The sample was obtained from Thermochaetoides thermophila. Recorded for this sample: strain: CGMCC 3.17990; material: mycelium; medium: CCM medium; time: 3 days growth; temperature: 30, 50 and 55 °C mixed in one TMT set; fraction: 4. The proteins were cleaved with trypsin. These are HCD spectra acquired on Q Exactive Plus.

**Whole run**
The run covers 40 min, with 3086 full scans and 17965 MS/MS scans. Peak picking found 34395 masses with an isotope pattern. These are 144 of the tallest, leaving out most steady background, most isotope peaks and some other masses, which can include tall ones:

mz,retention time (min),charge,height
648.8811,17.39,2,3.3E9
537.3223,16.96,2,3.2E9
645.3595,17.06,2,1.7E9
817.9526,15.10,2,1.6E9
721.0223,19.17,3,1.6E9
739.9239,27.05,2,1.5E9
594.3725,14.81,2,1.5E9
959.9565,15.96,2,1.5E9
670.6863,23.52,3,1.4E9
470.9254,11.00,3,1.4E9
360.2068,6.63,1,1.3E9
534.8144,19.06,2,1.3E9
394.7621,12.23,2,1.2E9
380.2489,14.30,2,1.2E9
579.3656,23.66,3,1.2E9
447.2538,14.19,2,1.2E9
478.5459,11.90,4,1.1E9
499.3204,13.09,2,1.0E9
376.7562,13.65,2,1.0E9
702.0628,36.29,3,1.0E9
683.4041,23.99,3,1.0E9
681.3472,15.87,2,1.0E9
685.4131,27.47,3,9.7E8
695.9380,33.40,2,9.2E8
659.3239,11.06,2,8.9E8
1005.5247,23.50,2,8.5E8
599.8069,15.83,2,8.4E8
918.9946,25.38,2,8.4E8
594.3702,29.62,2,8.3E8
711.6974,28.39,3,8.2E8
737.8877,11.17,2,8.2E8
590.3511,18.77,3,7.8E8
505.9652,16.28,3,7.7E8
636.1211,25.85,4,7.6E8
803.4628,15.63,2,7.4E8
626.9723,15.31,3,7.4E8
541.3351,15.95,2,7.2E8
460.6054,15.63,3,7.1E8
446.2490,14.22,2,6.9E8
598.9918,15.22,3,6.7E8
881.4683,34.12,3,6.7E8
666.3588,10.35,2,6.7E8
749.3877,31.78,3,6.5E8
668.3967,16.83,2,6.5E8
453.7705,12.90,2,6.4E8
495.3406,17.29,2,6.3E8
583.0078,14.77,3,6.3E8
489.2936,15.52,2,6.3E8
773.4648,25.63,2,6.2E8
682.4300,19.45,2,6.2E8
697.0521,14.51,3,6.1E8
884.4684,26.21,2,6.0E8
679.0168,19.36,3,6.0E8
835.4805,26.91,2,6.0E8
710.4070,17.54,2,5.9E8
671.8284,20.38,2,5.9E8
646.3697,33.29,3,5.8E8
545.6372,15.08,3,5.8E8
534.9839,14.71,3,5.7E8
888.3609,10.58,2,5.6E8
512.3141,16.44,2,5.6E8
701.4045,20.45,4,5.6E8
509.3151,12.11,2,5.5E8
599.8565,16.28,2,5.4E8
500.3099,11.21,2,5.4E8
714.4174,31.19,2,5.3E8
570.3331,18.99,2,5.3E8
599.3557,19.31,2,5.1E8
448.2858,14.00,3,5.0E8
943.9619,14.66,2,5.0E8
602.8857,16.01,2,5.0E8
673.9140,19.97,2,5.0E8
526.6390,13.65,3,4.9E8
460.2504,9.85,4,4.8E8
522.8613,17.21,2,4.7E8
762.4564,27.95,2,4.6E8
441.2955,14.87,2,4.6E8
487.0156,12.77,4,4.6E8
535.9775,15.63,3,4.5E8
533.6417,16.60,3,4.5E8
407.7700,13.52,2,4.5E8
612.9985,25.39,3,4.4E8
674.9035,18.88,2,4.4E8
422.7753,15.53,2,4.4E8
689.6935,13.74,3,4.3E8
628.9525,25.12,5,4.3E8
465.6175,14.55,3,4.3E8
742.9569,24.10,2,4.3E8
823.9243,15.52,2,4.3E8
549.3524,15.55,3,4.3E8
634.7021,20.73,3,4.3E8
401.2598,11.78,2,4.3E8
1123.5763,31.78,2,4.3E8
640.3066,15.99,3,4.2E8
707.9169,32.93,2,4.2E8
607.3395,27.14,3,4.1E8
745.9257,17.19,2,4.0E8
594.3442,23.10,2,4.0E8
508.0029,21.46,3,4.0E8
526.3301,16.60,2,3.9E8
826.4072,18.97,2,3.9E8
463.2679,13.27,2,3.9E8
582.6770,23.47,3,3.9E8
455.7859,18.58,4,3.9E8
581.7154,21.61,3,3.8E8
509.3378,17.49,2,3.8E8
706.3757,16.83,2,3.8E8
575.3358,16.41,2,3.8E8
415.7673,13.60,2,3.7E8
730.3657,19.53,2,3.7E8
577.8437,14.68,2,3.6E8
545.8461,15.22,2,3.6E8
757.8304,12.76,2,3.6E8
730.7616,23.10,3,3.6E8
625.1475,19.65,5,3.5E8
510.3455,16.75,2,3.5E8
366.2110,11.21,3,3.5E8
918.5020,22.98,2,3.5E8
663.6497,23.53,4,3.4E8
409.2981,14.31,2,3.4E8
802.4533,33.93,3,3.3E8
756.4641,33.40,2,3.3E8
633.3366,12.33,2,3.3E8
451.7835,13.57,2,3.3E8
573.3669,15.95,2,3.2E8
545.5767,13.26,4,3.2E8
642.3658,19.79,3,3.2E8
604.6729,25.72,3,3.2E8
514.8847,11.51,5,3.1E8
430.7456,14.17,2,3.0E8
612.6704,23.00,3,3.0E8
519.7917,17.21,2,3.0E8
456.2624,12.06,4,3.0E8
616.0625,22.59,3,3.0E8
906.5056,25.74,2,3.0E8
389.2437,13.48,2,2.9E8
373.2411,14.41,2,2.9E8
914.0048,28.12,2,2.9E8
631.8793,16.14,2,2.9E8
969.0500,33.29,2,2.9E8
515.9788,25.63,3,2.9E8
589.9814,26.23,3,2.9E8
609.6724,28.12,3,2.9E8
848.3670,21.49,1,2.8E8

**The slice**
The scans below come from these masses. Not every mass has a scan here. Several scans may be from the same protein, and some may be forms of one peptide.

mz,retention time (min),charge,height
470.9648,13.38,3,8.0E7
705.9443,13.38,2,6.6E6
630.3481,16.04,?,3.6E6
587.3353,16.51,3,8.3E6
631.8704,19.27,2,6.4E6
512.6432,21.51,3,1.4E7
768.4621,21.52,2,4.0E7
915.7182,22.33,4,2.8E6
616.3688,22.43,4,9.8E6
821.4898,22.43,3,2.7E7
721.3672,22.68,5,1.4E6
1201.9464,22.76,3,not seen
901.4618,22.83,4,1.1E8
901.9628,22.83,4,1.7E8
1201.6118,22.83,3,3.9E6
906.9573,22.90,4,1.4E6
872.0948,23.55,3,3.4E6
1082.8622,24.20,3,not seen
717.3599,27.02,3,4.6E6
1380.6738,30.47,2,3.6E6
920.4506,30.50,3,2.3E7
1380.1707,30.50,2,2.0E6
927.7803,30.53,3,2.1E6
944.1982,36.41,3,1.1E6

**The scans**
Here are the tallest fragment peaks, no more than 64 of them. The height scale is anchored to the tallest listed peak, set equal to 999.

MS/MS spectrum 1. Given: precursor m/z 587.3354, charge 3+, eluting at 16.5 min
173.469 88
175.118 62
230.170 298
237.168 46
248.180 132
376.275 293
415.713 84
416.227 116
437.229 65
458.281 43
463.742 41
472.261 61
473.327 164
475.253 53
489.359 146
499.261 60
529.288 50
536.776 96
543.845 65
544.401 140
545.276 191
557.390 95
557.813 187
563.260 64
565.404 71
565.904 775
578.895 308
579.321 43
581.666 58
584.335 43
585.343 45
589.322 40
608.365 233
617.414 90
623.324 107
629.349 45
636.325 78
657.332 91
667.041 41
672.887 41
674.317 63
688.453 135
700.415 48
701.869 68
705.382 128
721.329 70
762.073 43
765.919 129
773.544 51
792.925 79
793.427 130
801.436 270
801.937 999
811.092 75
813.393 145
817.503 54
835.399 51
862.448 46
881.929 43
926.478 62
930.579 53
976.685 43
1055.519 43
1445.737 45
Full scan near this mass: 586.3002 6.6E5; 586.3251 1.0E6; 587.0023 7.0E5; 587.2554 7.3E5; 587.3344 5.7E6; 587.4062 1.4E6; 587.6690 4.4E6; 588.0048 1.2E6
Sequence: (+229.16)-GEEERLEAQIK(+229.16)
How sure: very strong, 99%
Ions assigned: 230.17: intact tag; 376.28: y1; 415.71: b5++; 463.74: b6-NH3++; 489.36: y2; 536.78: b7++; 543.85: y7++; 545.28: b3; 608.37: y8++; 617.41: y3; 636.33: b9++; 672.89: y9++; 674.32: b4; 688.45: y4; 813.39: b5-NH3; 817.50: y5; 926.48: b6-NH3; 930.58: y6; 1055.52: b7-NH3

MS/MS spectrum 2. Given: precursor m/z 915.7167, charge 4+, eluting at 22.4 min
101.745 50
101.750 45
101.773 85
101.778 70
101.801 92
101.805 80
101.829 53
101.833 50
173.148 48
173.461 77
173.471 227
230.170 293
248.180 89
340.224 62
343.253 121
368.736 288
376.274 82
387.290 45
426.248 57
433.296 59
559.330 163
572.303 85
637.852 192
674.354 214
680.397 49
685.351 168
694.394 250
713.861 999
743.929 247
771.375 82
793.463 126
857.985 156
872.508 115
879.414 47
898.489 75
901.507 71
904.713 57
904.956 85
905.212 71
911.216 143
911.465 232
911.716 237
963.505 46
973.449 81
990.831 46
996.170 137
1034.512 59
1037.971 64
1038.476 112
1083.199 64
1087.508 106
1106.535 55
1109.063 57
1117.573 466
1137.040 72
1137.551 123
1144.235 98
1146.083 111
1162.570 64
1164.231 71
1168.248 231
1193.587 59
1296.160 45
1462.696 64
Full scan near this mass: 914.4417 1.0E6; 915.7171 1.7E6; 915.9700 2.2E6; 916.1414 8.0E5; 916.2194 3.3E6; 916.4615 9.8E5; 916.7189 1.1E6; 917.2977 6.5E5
Sequence: (+229.16)-LTDDNK(+229.16)EIVVESTSEDGPEYED(+57.02)FRK(+229.16)
How sure: weak, 50%
Not ruled out: (+229.16)-LTDDNK(+229.16)EIVVESTSEDGPEYE(+57.02)DFRK(+229.16) [very weak, 10%]; something else [weak, 40%]
The site of the modification is ambiguous.
Ions assigned (first sequence): 230.17: intact tag; 340.22: y3++; 343.25: b1; 376.27: y1; 426.25: y4++; 559.33: b3; 572.30: y6++; 637.85: b7++; 674.35: b4; 685.35: y8++; 694.39: b8++; 713.86: y9++; 743.93: b9++; 771.38: y10++; 793.46: b10++; 857.99: b11++; 879.41: y12++; 901.51: b12++; 911.22: parent-H2O++++; 911.47: parent-NH3++++; 911.72: parent-NH3++++ M+1; 963.51: y5-NH3; 973.45: y14++; 996.17: y21+++; 1034.51: y22+++; 1037.97: y15++; 1038.48: y15++ M+1; 1087.51: y16++; 1106.54: y24+++; 1109.06: b16-NH3++; 1117.57: b16++; 1137.04: y17++; 1137.55: y17++ M+1; 1146.08: b17++; 1193.59: y18++

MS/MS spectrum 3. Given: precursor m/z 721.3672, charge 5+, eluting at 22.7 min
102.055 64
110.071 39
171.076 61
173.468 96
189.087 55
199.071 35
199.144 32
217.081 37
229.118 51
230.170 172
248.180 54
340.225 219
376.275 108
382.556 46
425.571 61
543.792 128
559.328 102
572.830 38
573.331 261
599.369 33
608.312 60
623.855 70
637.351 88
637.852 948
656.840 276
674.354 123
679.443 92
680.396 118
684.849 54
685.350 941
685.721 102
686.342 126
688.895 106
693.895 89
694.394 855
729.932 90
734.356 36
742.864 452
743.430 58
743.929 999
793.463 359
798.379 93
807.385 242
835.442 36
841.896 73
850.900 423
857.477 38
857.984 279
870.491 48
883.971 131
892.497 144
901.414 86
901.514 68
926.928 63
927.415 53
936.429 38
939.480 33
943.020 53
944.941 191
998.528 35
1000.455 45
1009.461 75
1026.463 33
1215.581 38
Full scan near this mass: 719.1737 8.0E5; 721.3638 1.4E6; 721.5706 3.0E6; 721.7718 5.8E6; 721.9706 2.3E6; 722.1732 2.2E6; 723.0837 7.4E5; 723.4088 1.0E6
Sequence: (+229.16)-LTDDNK(+229.16)EIVVESTSEDGPEYEDFRK(+229.16)
How sure: very strong, 99%
Ions assigned: 102.06: imm E; 171.08: internal ST-H2O; 189.09: internal ST; 199.07: internal TD-H2O; 199.14: internal VV; 217.08: internal TD; 229.12: internal VE; 230.17: intact tag; 340.23: y3++; 376.28: y1; 543.79: y6++; 559.33: b3; 573.33: b6++; 608.31: y7++; 637.85: b7++; 656.84: y8++; 674.35: b4; 679.44: y3; 685.35: y9++; 694.39: b8++; 734.36: y10-NH3++; 742.86: y10++; 743.93: b9++; 793.46: b10++; 798.38: y11-H2O++; 807.39: y11++; 841.90: y12-H2O++; 850.90: y12++; 857.98: b11++; 892.50: b12-H2O++; 936.43: y14-NH3++; 943.02: b13-H2O++; 944.94: y14++; 1000.46: y15-H2O++; 1009.46: y15++

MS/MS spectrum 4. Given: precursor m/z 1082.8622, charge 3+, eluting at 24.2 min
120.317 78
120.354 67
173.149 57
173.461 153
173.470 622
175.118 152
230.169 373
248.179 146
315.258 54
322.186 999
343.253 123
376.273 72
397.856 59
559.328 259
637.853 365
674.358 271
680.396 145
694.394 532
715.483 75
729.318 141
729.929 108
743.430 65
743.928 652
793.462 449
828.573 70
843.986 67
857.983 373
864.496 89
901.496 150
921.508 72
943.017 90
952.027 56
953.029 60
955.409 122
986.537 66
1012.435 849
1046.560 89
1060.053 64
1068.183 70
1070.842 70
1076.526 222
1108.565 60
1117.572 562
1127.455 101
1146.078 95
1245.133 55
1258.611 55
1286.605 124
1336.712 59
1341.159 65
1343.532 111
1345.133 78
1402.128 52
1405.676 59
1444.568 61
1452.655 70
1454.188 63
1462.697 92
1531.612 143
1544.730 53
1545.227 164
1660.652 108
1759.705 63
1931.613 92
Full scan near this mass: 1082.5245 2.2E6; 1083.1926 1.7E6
Sequence: (+229.16)-LTDDNK(+229.16)EIVVESTSEDGPEYEDFR at M+1
How sure: very strong, 99%
Ions assigned: 175.12: y1; 230.17: intact tag; 315.26: a1; 322.19: y2; 343.25: b1; 559.33: b3; 637.85: b7++; 674.36: b4; 694.39: b8++; 729.32: y5; 743.93: b9++; 793.46: b10++; 857.98: b11++; 901.50: b12++; 943.02: b13-H2O++; 952.03: b13++; 955.41: y7; 986.54: b14-H2O++; 1012.44: y8; 1060.05: b15++; 1076.53: parent-H2O+++; 1108.57: b16-H2O++; 1117.57: b16++; 1127.46: y9; 1146.08: b17++; 1286.61: y20++; 1343.53: y11; 1444.57: y12; 1454.19: b22-NH3++; 1462.70: b22++; 1531.61: y13; 1660.65: y14; 1759.71: y15

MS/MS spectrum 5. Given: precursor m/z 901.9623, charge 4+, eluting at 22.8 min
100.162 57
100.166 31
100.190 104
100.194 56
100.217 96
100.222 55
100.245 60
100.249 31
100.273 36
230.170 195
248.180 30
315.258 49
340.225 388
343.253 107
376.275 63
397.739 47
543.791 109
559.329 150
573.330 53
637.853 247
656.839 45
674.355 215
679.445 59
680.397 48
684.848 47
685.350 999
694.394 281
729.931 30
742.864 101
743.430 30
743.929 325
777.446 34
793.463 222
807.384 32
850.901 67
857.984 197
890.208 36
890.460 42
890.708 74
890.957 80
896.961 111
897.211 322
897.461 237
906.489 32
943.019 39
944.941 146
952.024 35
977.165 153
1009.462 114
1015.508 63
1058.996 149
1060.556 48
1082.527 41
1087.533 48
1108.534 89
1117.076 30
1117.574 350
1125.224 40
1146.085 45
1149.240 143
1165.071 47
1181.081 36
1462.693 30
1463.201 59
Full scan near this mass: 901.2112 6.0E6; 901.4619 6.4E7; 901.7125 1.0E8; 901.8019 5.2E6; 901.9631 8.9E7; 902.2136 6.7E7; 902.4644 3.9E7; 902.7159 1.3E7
Sequence: (+229.16)-LTDDNK(+229.16)EIVVESTSEDGPEYEDFRK(+229.16) at M+2
How sure: very strong, 99%
Ions assigned: 230.17: intact tag; 315.26: a1; 340.23: y3++; 343.25: b1; 376.28: y1; 397.74: y4++; 543.79: y6++; 559.33: b3; 573.33: b6++; 637.85: b7++; 656.84: y8++; 674.36: b4; 679.45: y3; 685.35: y9++; 694.39: b8++; 742.86: y10++; 743.93: b9++; 777.45: y4-NH3; 793.46: b10++; 807.38: y11++; 850.90: y12++; 857.98: b11++; 896.96: parent-H2O++++; 897.21: parent-NH3++++; 897.46: parent-NH3++++ M+1; 906.49: y5-NH3; 943.02: b13-H2O++; 944.94: y14++; 952.02: b13++; 977.17: y21+++; 1009.46: y15++; 1015.51: y22+++; 1059.00: y16++; 1087.53: y24+++; 1108.53: y17++; 1117.57: b16++; 1146.09: b17++; 1165.07: y18++; 1462.69: b22++; 1463.20: b22++ M+1

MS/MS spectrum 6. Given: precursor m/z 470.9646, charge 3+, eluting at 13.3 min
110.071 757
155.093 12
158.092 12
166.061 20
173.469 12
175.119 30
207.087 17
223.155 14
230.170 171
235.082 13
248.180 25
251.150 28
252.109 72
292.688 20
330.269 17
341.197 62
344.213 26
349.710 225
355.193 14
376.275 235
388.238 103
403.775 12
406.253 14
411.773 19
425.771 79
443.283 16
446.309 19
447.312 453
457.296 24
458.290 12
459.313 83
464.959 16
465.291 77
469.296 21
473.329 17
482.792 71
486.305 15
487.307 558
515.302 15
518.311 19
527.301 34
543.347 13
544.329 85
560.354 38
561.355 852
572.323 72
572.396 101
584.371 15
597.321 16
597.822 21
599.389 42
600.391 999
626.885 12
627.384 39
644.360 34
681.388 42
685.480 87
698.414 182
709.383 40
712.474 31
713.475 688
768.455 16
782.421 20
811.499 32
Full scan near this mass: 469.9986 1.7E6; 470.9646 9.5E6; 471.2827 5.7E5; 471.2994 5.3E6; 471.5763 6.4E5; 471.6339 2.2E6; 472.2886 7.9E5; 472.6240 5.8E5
Sequence: (+229.16)-GTVLLHNAK(+229.16)
How sure: very strong, 99%
Ions assigned: 110.07: imm H; 223.16: internal LH-CO; 230.17: intact tag; 251.15: internal LH; 252.11: internal HN; 341.20: y4-NH3++; 349.71: y4++; 376.28: y1; 388.24: b2; 406.25: y5++; 425.77: b6++; 447.31: y2; 459.31: a3; 464.96: parent-H2O+++; 465.29: parent-NH3+++; 469.30: b3-H2O; 482.79: b7++; 487.31: b3; 518.31: b8++; 543.35: y3-H2O; 544.33: y3-NH3; 561.36: y3; 572.40: a4; 600.39: b4; 681.39: y4-NH3; 685.48: a5; 698.41: y4; 713.48: b5; 811.50: y5

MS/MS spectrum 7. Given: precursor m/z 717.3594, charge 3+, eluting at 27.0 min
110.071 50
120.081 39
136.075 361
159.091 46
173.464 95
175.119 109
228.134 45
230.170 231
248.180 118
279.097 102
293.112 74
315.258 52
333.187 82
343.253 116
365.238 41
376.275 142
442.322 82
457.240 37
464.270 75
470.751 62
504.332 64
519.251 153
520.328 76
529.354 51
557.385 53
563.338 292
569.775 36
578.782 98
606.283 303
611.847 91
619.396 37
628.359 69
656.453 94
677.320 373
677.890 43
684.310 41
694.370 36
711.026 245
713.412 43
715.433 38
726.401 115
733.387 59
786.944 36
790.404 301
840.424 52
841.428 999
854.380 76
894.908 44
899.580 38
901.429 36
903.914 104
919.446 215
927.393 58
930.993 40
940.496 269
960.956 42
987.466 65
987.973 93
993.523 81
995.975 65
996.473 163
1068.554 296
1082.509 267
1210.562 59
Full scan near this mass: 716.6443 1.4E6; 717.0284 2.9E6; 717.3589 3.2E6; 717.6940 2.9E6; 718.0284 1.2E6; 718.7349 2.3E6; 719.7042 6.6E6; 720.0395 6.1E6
Sequence: (+229.16)-YAVYDVQYELASGEGTR
How sure: very strong, 99%
Ions assigned: 136.08: imm Y; 175.12: y1; 228.13: internal VQ; 230.17: intact tag; 279.10: internal YD; 293.11: internal YE; 333.19: y3; 365.24: a1; 464.27: b2; 519.25: y5; 563.34: b3; 606.28: y6; 677.32: y7; 726.40: b4; 790.40: y8; 841.43: b5; 901.43: y9-H2O; 919.45: y9; 940.50: b6; 1068.55: b7; 1082.51: y10; 1210.56: y11

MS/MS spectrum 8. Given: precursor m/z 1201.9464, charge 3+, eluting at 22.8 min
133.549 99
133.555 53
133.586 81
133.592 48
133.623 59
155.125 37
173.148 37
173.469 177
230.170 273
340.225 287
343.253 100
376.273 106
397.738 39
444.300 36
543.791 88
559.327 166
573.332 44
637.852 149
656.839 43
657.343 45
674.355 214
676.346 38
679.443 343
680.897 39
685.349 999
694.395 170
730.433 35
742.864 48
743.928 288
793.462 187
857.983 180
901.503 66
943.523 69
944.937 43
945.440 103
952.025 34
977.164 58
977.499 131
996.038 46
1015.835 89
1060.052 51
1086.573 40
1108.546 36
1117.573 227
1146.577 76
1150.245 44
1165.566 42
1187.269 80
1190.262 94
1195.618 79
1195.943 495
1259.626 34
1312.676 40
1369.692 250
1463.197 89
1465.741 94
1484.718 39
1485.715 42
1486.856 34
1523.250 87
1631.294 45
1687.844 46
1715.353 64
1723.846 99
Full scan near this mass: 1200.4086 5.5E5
Sequence: (+229.16)-LTDDNK(+229.16)EIVVESTSEDGPEYEDFRK(+229.16) at M+1
How sure: very strong, 99%
Ions assigned: 230.17: intact tag; 340.23: y3++; 343.25: b1; 376.27: y1; 397.74: y4++; 444.30: b2; 543.79: y6++; 559.33: b3; 573.33: b6++; 637.85: b7++; 656.84: y8++; 657.34: y8++ M+1; 674.36: b4; 676.35: y9-H2O++; 679.44: y3; 685.35: y9++; 694.40: b8++; 742.86: y10++; 743.93: b9++; 793.46: b10++; 857.98: b11++; 901.50: b12++; 944.94: y14++; 945.44: y14++ M+1; 952.03: b13++; 1060.05: b15++; 1086.57: y6; 1117.57: b16++; 1195.62: parent-H2O+++; 1195.94: parent-NH3+++; 1312.68: y8; 1369.69: y9; 1484.72: y10; 1485.72: y10 M+1; 1486.86: b9

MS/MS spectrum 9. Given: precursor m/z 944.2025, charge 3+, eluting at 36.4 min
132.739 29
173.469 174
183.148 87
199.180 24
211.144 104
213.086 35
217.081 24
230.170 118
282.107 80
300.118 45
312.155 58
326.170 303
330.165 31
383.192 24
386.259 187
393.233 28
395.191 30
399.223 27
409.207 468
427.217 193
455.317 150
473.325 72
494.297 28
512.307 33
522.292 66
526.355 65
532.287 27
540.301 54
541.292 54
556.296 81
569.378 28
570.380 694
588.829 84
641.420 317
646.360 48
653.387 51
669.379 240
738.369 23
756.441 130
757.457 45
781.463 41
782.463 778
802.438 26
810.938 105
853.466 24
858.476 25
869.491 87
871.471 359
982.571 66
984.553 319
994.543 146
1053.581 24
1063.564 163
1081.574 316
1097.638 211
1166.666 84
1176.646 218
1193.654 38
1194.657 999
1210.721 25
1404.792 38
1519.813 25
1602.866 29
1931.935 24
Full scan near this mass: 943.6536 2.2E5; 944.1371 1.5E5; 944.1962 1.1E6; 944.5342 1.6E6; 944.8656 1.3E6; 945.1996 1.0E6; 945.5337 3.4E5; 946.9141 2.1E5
Sequence: (+229.16)-YYILPDSLPLDTLLIDDAPK(+229.16)P
How sure: very strong, 99%
Ions assigned: 183.15: internal LP-CO; 211.14: internal LP; 213.09: internal PD; 217.08: internal DT; 230.17: intact tag; 282.11: internal PDS-H2O; 300.12: internal PDS; 312.16: internal LDT-H2O; 326.17: internal LPD; 330.17: internal LDT; 393.23: b1; 427.22: internal PLDT; 455.32: y2-H2O; 473.33: y2; 526.36: internal APK(+229.16); 540.30: internal PLDTL; 556.30: b2; 570.38: y3; 641.42: y4; 653.39: internal PLDTLL; 669.38: b3; 756.44: y5; 782.46: b4; 853.47: y6-H2O; 871.47: y6; 984.55: y7; 994.54: b6; 1053.58: a7; 1063.56: b7-H2O; 1081.57: b7; 1097.64: y8; 1166.67: a8; 1176.65: b8-H2O; 1194.66: b8; 1210.72: y9; 1404.79: b10; 1519.81: b11; 1602.87: b12-H2O

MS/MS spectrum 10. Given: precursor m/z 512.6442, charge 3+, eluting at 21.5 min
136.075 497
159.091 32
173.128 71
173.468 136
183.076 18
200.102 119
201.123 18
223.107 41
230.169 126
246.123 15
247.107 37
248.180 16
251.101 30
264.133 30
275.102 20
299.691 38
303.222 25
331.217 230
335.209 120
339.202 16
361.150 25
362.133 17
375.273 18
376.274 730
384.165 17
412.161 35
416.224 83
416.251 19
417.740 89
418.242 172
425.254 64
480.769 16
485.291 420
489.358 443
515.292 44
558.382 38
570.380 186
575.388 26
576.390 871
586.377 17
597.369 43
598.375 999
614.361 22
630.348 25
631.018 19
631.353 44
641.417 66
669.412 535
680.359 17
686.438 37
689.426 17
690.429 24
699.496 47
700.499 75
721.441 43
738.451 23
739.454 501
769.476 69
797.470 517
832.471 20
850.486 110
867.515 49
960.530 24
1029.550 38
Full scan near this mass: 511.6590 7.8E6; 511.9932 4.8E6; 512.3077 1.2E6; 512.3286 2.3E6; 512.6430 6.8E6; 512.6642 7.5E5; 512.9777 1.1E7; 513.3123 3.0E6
Sequence: (+229.16)-TPGLAQYSIK(+229.16)
How sure: very strong, 99%
Ions assigned: 136.08: imm Y; 173.13: internal SI-CO; 200.10: internal AQ; 201.12: internal SI; 223.11: internal YS-CO; 230.17: intact tag; 251.10: internal YS; 303.22: a1; 331.22: b1; 339.20: internal PGLA; 376.27: y1; 425.25: y5-H2O++; 485.29: b3; 489.36: y2; 558.38: y3-H2O; 570.38: a4; 576.39: y3; 598.38: b4; 641.42: a5; 669.41: b5; 721.44: y4-H2O; 739.45: y4; 769.48: a6; 797.47: b6; 850.49: y5-NH3; 867.52: y5; 960.53: b7; 1029.55: b8-H2O

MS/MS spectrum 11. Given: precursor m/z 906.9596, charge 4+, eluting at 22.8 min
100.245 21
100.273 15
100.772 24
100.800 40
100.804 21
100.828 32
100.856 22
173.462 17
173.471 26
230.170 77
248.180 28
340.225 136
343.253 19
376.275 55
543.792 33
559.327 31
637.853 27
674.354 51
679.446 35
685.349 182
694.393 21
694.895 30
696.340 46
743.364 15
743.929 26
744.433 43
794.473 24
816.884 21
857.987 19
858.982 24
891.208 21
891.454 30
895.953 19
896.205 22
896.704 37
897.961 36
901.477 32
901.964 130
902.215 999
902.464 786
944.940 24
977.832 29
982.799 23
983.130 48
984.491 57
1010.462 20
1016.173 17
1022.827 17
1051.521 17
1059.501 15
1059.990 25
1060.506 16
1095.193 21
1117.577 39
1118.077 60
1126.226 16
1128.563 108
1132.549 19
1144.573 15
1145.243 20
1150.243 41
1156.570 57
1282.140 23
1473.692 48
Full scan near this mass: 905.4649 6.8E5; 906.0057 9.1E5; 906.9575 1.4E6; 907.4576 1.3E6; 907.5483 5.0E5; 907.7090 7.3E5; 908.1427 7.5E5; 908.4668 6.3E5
Relative to scan 3, this peptide measures about 22.01 Da heavier. The peaks in common include scan 3's b8++, b9++, y1, y3, y3++, y6++, y9++ and y14++.
Sequence: (+229.16)-LTDDNK(+229.16)EIVVESTSEDGPEYEDFRK(+229.16) with a sodium ion in place of a proton (+21.982 Da); the site is not settled
How sure: strong, 90%
Ions assigned: 230.17: intact tag; 340.23: y3++; 343.25: b1; 376.28: y1; 543.79: y6++; 559.33: b3; 637.85: b7++; 674.35: b4; 679.45: y3; 685.35: y9++; 694.39: b8++; 694.90: b8++ M+1; 743.93: b9++; 744.43: b9++ M+1; 794.47: y4; 944.94: y14++; 984.49: y21+++; 1022.83: y22+++; 1128.56: b16++; 1473.69: b22++

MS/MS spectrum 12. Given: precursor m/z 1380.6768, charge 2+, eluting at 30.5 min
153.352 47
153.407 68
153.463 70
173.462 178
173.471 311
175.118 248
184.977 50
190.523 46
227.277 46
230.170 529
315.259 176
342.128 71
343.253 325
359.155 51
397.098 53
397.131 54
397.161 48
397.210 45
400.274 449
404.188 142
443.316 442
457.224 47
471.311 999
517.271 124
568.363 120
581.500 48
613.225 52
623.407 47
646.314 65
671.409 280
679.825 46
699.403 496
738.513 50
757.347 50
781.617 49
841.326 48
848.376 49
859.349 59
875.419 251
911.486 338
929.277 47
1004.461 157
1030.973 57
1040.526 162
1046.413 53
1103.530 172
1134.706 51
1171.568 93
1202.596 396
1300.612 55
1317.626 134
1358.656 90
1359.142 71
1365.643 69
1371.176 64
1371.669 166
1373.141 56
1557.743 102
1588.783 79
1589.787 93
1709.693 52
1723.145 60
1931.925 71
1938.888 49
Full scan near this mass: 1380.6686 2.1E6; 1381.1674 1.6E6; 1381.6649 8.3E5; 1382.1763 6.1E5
Sequence: (+229.16)-LGAPMPDEMGTIDVVETQEIGGDR at M+1
How sure: very strong, 99%
Ions assigned: 175.12: y1; 230.17: intact tag; 315.26: a1; 342.13: internal PDE; 343.25: b1; 359.16: internal ETQ; 400.27: b2; 404.19: y4; 443.32: a3; 471.31: b3; 517.27: y5; 568.36: b4; 646.31: y6; 671.41: a5; 699.40: b5; 757.35: y7-NH3; 875.42: y8; 911.49: b7; 1004.46: y9; 1030.97: y19++; 1040.53: b8; 1103.53: y10; 1171.57: b9; 1202.60: y11; 1317.63: y12; 1371.18: parent-H2O++; 1371.67: parent-NH3++; 1557.74: b13; 1588.78: y15; 1589.79: y15 M+1

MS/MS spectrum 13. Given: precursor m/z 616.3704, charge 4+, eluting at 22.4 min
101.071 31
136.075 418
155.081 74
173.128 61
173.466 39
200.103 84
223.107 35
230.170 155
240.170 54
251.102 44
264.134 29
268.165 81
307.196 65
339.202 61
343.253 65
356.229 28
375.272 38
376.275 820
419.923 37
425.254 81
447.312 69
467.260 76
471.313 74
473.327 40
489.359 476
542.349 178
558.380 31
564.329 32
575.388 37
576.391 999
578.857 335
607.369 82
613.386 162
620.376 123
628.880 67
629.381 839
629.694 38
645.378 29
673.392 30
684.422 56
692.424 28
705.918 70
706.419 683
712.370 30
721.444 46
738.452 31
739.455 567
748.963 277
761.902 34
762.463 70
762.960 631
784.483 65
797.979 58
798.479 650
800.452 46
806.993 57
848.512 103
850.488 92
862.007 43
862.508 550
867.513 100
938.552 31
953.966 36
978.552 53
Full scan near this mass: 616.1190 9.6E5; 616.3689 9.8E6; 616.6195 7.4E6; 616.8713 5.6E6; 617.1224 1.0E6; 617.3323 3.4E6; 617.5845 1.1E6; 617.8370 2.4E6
Compared with scan 10, this peptide measures about 926.54 Da heavier. The peaks in common include scan 10's y1, y2, y3, y4 and y5.
Sequence: (+229.16)-IQAAADK(+229.16)TPGLAQYSIK(+229.16)
How sure: very strong, 99%
Ions assigned: 101.07: imm Q; 136.08: imm Y; 155.08: internal PG; 200.10: internal QA; 223.11: internal YS-CO; 230.17: intact tag; 251.10: internal YS; 268.17: internal PGL; 339.20: internal PGLA; 343.25: b1; 376.28: y1; 425.25: y5-H2O++; 467.26: internal PGLAQ; 471.31: b2; 489.36: y2; 542.35: b3; 558.38: y3-H2O; 576.39: y3; 578.86: b7++; 613.39: b4; 620.38: b8-H2O++; 629.38: b8++; 645.38: internal ADK(+229.16)T; 684.42: b5; 706.42: b10++; 721.44: y4-H2O; 739.46: y4; 762.96: b11++; 798.48: b12++; 850.49: y5-NH3; 862.51: b13++; 867.51: y5; 938.55: y6; 978.55: b15-H2O++

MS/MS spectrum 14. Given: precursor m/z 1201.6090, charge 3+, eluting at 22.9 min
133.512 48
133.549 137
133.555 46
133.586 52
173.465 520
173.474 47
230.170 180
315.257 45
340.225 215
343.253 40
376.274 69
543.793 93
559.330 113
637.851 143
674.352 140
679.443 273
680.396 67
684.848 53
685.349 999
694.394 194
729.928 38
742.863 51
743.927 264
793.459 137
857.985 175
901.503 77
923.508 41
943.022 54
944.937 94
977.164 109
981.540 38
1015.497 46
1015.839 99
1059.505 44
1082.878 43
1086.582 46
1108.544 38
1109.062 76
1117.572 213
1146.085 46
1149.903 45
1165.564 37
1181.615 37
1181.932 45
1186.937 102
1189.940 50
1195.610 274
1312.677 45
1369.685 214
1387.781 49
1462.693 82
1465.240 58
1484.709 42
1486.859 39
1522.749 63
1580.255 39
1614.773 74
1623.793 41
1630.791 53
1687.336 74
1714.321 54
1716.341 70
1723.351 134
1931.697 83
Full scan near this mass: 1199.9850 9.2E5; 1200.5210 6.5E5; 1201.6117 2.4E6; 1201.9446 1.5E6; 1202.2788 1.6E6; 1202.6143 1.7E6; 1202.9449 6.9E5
The same neutral mass as scan 3, at another charge and at about the same time. The peaks in common include that scan's b11++, y1, y3, y3++, y6++, y9++, y10++ and y14++.
Sequence: (+229.16)-LTDDNK(+229.16)EIVVESTSEDGPEYEDFRK(+229.16)
How sure: very strong, 99%
Ions assigned: 230.17: intact tag; 315.26: a1; 340.23: y3++; 343.25: b1; 376.27: y1; 543.79: y6++; 559.33: b3; 637.85: b7++; 674.35: b4; 679.44: y3; 685.35: y9++; 694.39: b8++; 742.86: y10++; 743.93: b9++; 793.46: b10++; 857.99: b11++; 901.50: b12++; 923.51: y5; 943.02: b13-H2O++; 944.94: y14++; 1086.58: y6; 1109.06: b16-NH3++; 1117.57: b16++; 1146.09: b17++; 1195.61: parent-H2O+++; 1312.68: y8; 1369.69: y9; 1387.78: b8; 1462.69: b22++; 1465.24: y21++; 1484.71: y10; 1486.86: b9; 1522.75: y22++; 1580.26: y23++; 1630.79: y24++

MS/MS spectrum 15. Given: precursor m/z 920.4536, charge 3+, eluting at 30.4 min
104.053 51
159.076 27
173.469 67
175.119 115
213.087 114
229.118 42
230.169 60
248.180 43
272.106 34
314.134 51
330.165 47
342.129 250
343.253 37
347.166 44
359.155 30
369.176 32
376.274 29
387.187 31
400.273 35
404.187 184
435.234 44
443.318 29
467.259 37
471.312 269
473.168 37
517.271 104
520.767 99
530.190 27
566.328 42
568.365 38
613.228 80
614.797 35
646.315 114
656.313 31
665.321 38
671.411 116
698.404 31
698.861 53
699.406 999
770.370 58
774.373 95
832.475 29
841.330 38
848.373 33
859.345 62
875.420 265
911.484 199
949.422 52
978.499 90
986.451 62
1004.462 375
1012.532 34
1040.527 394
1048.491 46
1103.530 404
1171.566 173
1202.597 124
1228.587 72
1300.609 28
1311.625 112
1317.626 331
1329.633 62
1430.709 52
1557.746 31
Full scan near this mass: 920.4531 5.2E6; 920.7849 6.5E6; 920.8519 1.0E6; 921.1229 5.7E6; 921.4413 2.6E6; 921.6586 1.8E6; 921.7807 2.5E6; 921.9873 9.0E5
Sequence: (+229.16)-LGAPMPDEMGTIDVVETQEIGGDR
How sure: very strong, 99%
Ions assigned: 104.05: imm M; 159.08: internal GT; 175.12: y1; 213.09: internal PD; 229.12: internal ID; 230.17: intact tag; 330.17: internal TID; 342.13: internal PDE; 343.25: b1; 347.17: y3; 359.16: internal ETQ; 387.19: internal GTID; 400.27: b2; 404.19: y4; 443.32: a3; 471.31: b3; 473.17: internal MPDE; 517.27: y5; 530.19: internal PDEMG; 568.37: b4; 646.32: y6; 671.41: a5; 699.41: b5; 774.37: y7; 875.42: y8; 911.48: b7; 986.45: y9-H2O; 1004.46: y9; 1012.53: a8; 1040.53: b8; 1103.53: y10; 1171.57: b9; 1202.60: y11; 1228.59: b10; 1300.61: y12-NH3; 1311.63: b11-H2O; 1317.63: y12; 1329.63: b11; 1430.71: y13; 1557.75: b13

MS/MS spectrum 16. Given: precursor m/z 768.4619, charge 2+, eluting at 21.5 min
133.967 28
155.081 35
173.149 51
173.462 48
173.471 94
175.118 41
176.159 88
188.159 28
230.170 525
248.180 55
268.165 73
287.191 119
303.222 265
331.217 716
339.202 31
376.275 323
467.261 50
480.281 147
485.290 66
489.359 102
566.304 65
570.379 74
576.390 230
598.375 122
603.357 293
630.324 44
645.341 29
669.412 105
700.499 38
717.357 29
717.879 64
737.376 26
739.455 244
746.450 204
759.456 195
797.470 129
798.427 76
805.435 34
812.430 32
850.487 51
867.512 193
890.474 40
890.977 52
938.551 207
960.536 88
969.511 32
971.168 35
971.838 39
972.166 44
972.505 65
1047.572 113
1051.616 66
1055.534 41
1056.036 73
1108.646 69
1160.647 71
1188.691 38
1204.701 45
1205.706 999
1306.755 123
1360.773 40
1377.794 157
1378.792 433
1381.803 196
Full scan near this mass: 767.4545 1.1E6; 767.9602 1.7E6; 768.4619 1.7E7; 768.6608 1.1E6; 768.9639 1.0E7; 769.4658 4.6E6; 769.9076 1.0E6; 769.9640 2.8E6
The same neutral mass as scan 10, in a different charge state and at about the same time. Recurring here: that scan's b5, b6, b7, y1, y2, y3, y4 and y5.
Sequence: (+229.16)-TPGLAQYSIK(+229.16)
How sure: very strong, 99%
Ions assigned: 155.08: internal PG; 230.17: intact tag; 268.17: internal PGL; 303.22: a1; 331.22: b1; 339.20: internal PGLA; 376.28: y1; 467.26: internal PGLAQ; 485.29: b3; 489.36: y2; 570.38: a4; 576.39: y3; 598.38: b4; 603.36: y9++; 630.32: internal PGLAQY; 669.41: b5; 739.46: y4; 759.46: parent-H2O++; 797.47: b6; 850.49: y5-NH3; 867.51: y5; 938.55: y6; 960.54: b7; 1047.57: b8; 1108.65: y8; 1160.65: b9; 1205.71: y9

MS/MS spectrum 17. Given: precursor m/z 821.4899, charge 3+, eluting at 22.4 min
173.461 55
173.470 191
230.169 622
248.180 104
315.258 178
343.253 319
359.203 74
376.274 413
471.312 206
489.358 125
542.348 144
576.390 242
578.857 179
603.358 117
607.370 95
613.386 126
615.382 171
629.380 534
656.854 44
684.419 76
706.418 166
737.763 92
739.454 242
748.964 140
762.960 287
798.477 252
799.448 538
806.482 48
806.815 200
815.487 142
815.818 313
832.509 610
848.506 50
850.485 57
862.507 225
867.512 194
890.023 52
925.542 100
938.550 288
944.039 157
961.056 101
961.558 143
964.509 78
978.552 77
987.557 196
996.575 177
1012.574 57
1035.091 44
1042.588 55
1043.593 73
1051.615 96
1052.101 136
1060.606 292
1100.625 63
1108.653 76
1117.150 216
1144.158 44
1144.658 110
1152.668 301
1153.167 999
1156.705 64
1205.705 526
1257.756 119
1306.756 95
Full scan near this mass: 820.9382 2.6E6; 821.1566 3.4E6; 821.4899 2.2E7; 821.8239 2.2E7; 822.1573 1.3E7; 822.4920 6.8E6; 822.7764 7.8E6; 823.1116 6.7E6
The same neutral mass as scan 13, in a different charge state and at about the same time. Shared peaks include that scan's b12++, b13++, y1, y2, y3, y4, y5 and y6.
Sequence: (+229.16)-IQAAADK(+229.16)TPGLAQYSIK(+229.16)
How sure: very strong, 99%
Ions assigned: 230.17: intact tag; 315.26: a1; 343.25: b1; 376.27: y1; 471.31: b2; 489.36: y2; 542.35: b3; 576.39: y3; 578.86: b7++; 603.36: y9++; 613.39: b4; 629.38: b8++; 684.42: b5; 706.42: b10++; 739.45: y4; 762.96: b11++; 798.48: b12++; 799.45: b6; 815.49: parent-H2O+++; 815.82: parent-NH3+++; 832.51: y11++; 850.49: y5-NH3; 862.51: b13++; 867.51: y5; 890.02: y12++; 925.54: y13++; 938.55: y6; 944.04: b14++; 961.06: y14++; 961.56: y14++ M+1; 978.55: b15-H2O++; 987.56: b15++; 996.58: y15++; 1035.09: b16-H2O++; 1052.10: y16-NH3++; 1060.61: y16++; 1108.65: y8; 1156.71: b7; 1205.71: y9; 1257.76: b8; 1306.76: y10

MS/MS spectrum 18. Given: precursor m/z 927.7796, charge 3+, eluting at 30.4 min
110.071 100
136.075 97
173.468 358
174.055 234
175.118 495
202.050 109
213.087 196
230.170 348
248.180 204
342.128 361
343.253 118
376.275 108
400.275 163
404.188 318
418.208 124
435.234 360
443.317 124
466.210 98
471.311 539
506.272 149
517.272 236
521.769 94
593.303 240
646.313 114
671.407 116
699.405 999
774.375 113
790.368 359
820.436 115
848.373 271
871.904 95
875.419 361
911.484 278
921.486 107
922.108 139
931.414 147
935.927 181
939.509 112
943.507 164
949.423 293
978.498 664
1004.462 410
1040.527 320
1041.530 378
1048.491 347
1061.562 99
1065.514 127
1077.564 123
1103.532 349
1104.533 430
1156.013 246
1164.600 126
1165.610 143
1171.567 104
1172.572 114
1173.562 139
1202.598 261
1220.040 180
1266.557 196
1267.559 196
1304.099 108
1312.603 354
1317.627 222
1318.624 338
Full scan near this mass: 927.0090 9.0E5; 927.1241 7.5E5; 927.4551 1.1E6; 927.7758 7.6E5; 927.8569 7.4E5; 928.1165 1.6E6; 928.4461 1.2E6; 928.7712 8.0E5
Relative to scan 15, the neutral mass is about 21.98 Da heavier. Shared peaks include that scan's y4, y5, y6, y7, y8, y9, y10 and y11.
Sequence: (+229.16)-LGAPMPDEMGTIDVVETQEIGGDR and a sodium ion in place of a proton (+21.982 Da), position not fixed by the fragments
How sure: strong, 90%
Ions assigned: 175.12: y1; 213.09: internal PD; 230.17: intact tag; 342.13: internal PDE; 343.25: b1; 400.28: b2; 404.19: y4; 443.32: a3; 471.31: b3; 517.27: y5; 646.31: y6; 671.41: a5; 699.41: b5; 774.38: y7; 875.42: y8; 911.48: b7; 922.11: parent-NH3+++; 935.93: y17++; 1004.46: y9; 1040.53: b8; 1041.53: b8 M+1; 1103.53: y10; 1104.53: y10 M+1; 1156.01: y21++; 1171.57: b9; 1172.57: b9 M+1; 1202.60: y11; 1220.04: y23++

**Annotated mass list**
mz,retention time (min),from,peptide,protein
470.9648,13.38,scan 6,(+229.16)-GTVLLHNAK(+229.16),T-complex protein 1 subunit theta-like protein (G0S6B5)
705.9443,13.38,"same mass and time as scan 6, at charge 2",(+229.16)-GTVLLHNAK(+229.16),T-complex protein 1 subunit theta-like protein (G0S6B5)
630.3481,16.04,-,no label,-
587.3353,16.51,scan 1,(+229.16)-GEEERLEAQIK(+229.16),T-complex protein 1 subunit theta-like protein (G0S6B5)
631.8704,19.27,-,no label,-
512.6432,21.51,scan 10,(+229.16)-TPGLAQYSIK(+229.16),T-complex protein 1 subunit theta-like protein (G0S6B5)
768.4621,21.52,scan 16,(+229.16)-TPGLAQYSIK(+229.16),T-complex protein 1 subunit theta-like protein (G0S6B5)
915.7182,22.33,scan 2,(+229.16)-LTDDNK(+229.16)EIVVESTSEDGPEYED(+57.02)FRK(+229.16) (uncertain),"Cofilin (G0RYB2), if the peptide is right"
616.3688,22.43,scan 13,(+229.16)-IQAAADK(+229.16)TPGLAQYSIK(+229.16),T-complex protein 1 subunit theta-like protein (G0S6B5)
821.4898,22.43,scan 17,(+229.16)-IQAAADK(+229.16)TPGLAQYSIK(+229.16),T-complex protein 1 subunit theta-like protein (G0S6B5)
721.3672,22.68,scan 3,(+229.16)-LTDDNK(+229.16)EIVVESTSEDGPEYEDFRK(+229.16),Cofilin (G0RYB2)
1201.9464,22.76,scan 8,(+229.16)-LTDDNK(+229.16)EIVVESTSEDGPEYEDFRK(+229.16) at M+1,Cofilin (G0RYB2)
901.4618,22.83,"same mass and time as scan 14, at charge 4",(+229.16)-LTDDNK(+229.16)EIVVESTSEDGPEYEDFRK(+229.16),Cofilin (G0RYB2)
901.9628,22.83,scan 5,(+229.16)-LTDDNK(+229.16)EIVVESTSEDGPEYEDFRK(+229.16) at M+2,Cofilin (G0RYB2)
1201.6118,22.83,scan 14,(+229.16)-LTDDNK(+229.16)EIVVESTSEDGPEYEDFRK(+229.16),Cofilin (G0RYB2)
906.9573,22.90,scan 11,"(+229.16)-LTDDNK(+229.16)EIVVESTSEDGPEYEDFRK(+229.16) and a sodium ion in place of a proton (+21.982 Da), position not fixed by the fragments",Cofilin (G0RYB2)
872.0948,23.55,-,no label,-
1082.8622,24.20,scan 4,(+229.16)-LTDDNK(+229.16)EIVVESTSEDGPEYEDFR at M+1,Cofilin (G0RYB2)
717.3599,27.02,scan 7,(+229.16)-YAVYDVQYELASGEGTR,Cofilin (G0RYB2)
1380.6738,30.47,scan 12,(+229.16)-LGAPMPDEMGTIDVVETQEIGGDR at M+1,T-complex protein 1 subunit theta-like protein (G0S6B5)
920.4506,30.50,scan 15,(+229.16)-LGAPMPDEMGTIDVVETQEIGGDR,T-complex protein 1 subunit theta-like protein (G0S6B5)
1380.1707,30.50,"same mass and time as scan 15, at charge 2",(+229.16)-LGAPMPDEMGTIDVVETQEIGGDR,T-complex protein 1 subunit theta-like protein (G0S6B5)
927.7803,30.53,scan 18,"(+229.16)-LGAPMPDEMGTIDVVETQEIGGDR, carrying a sodium ion in place of a proton (+21.982 Da) at an undetermined site",T-complex protein 1 subunit theta-like protein (G0S6B5)
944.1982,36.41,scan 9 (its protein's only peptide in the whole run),(+229.16)-YYILPDSLPLDTLLIDDAPK(+229.16)P,Small nuclear ribonucleoprotein Sm D1 (G0RZL0) (rests on one peptide)

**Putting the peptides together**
- Scans 1, 6, 10, 12, 13, 15, 16, 17 and 18: 5 peptides of T-complex protein 1 subunit theta-like protein (CTHT_0026160, G0S6B5, Chaetomium thermophilum). These scans cover residues 255-263, 271-281, 336-359 and 423-439 of its 547 residues.
- Scans 3, 4, 5, 7, 8, 11 and 14: 3 peptides of Cofilin (CTHT_0006070, G0RYB2, Chaetomium thermophilum). These scans cover residues 32-56 and 76-92 of its 155 residues. Scan 2 may belong here too.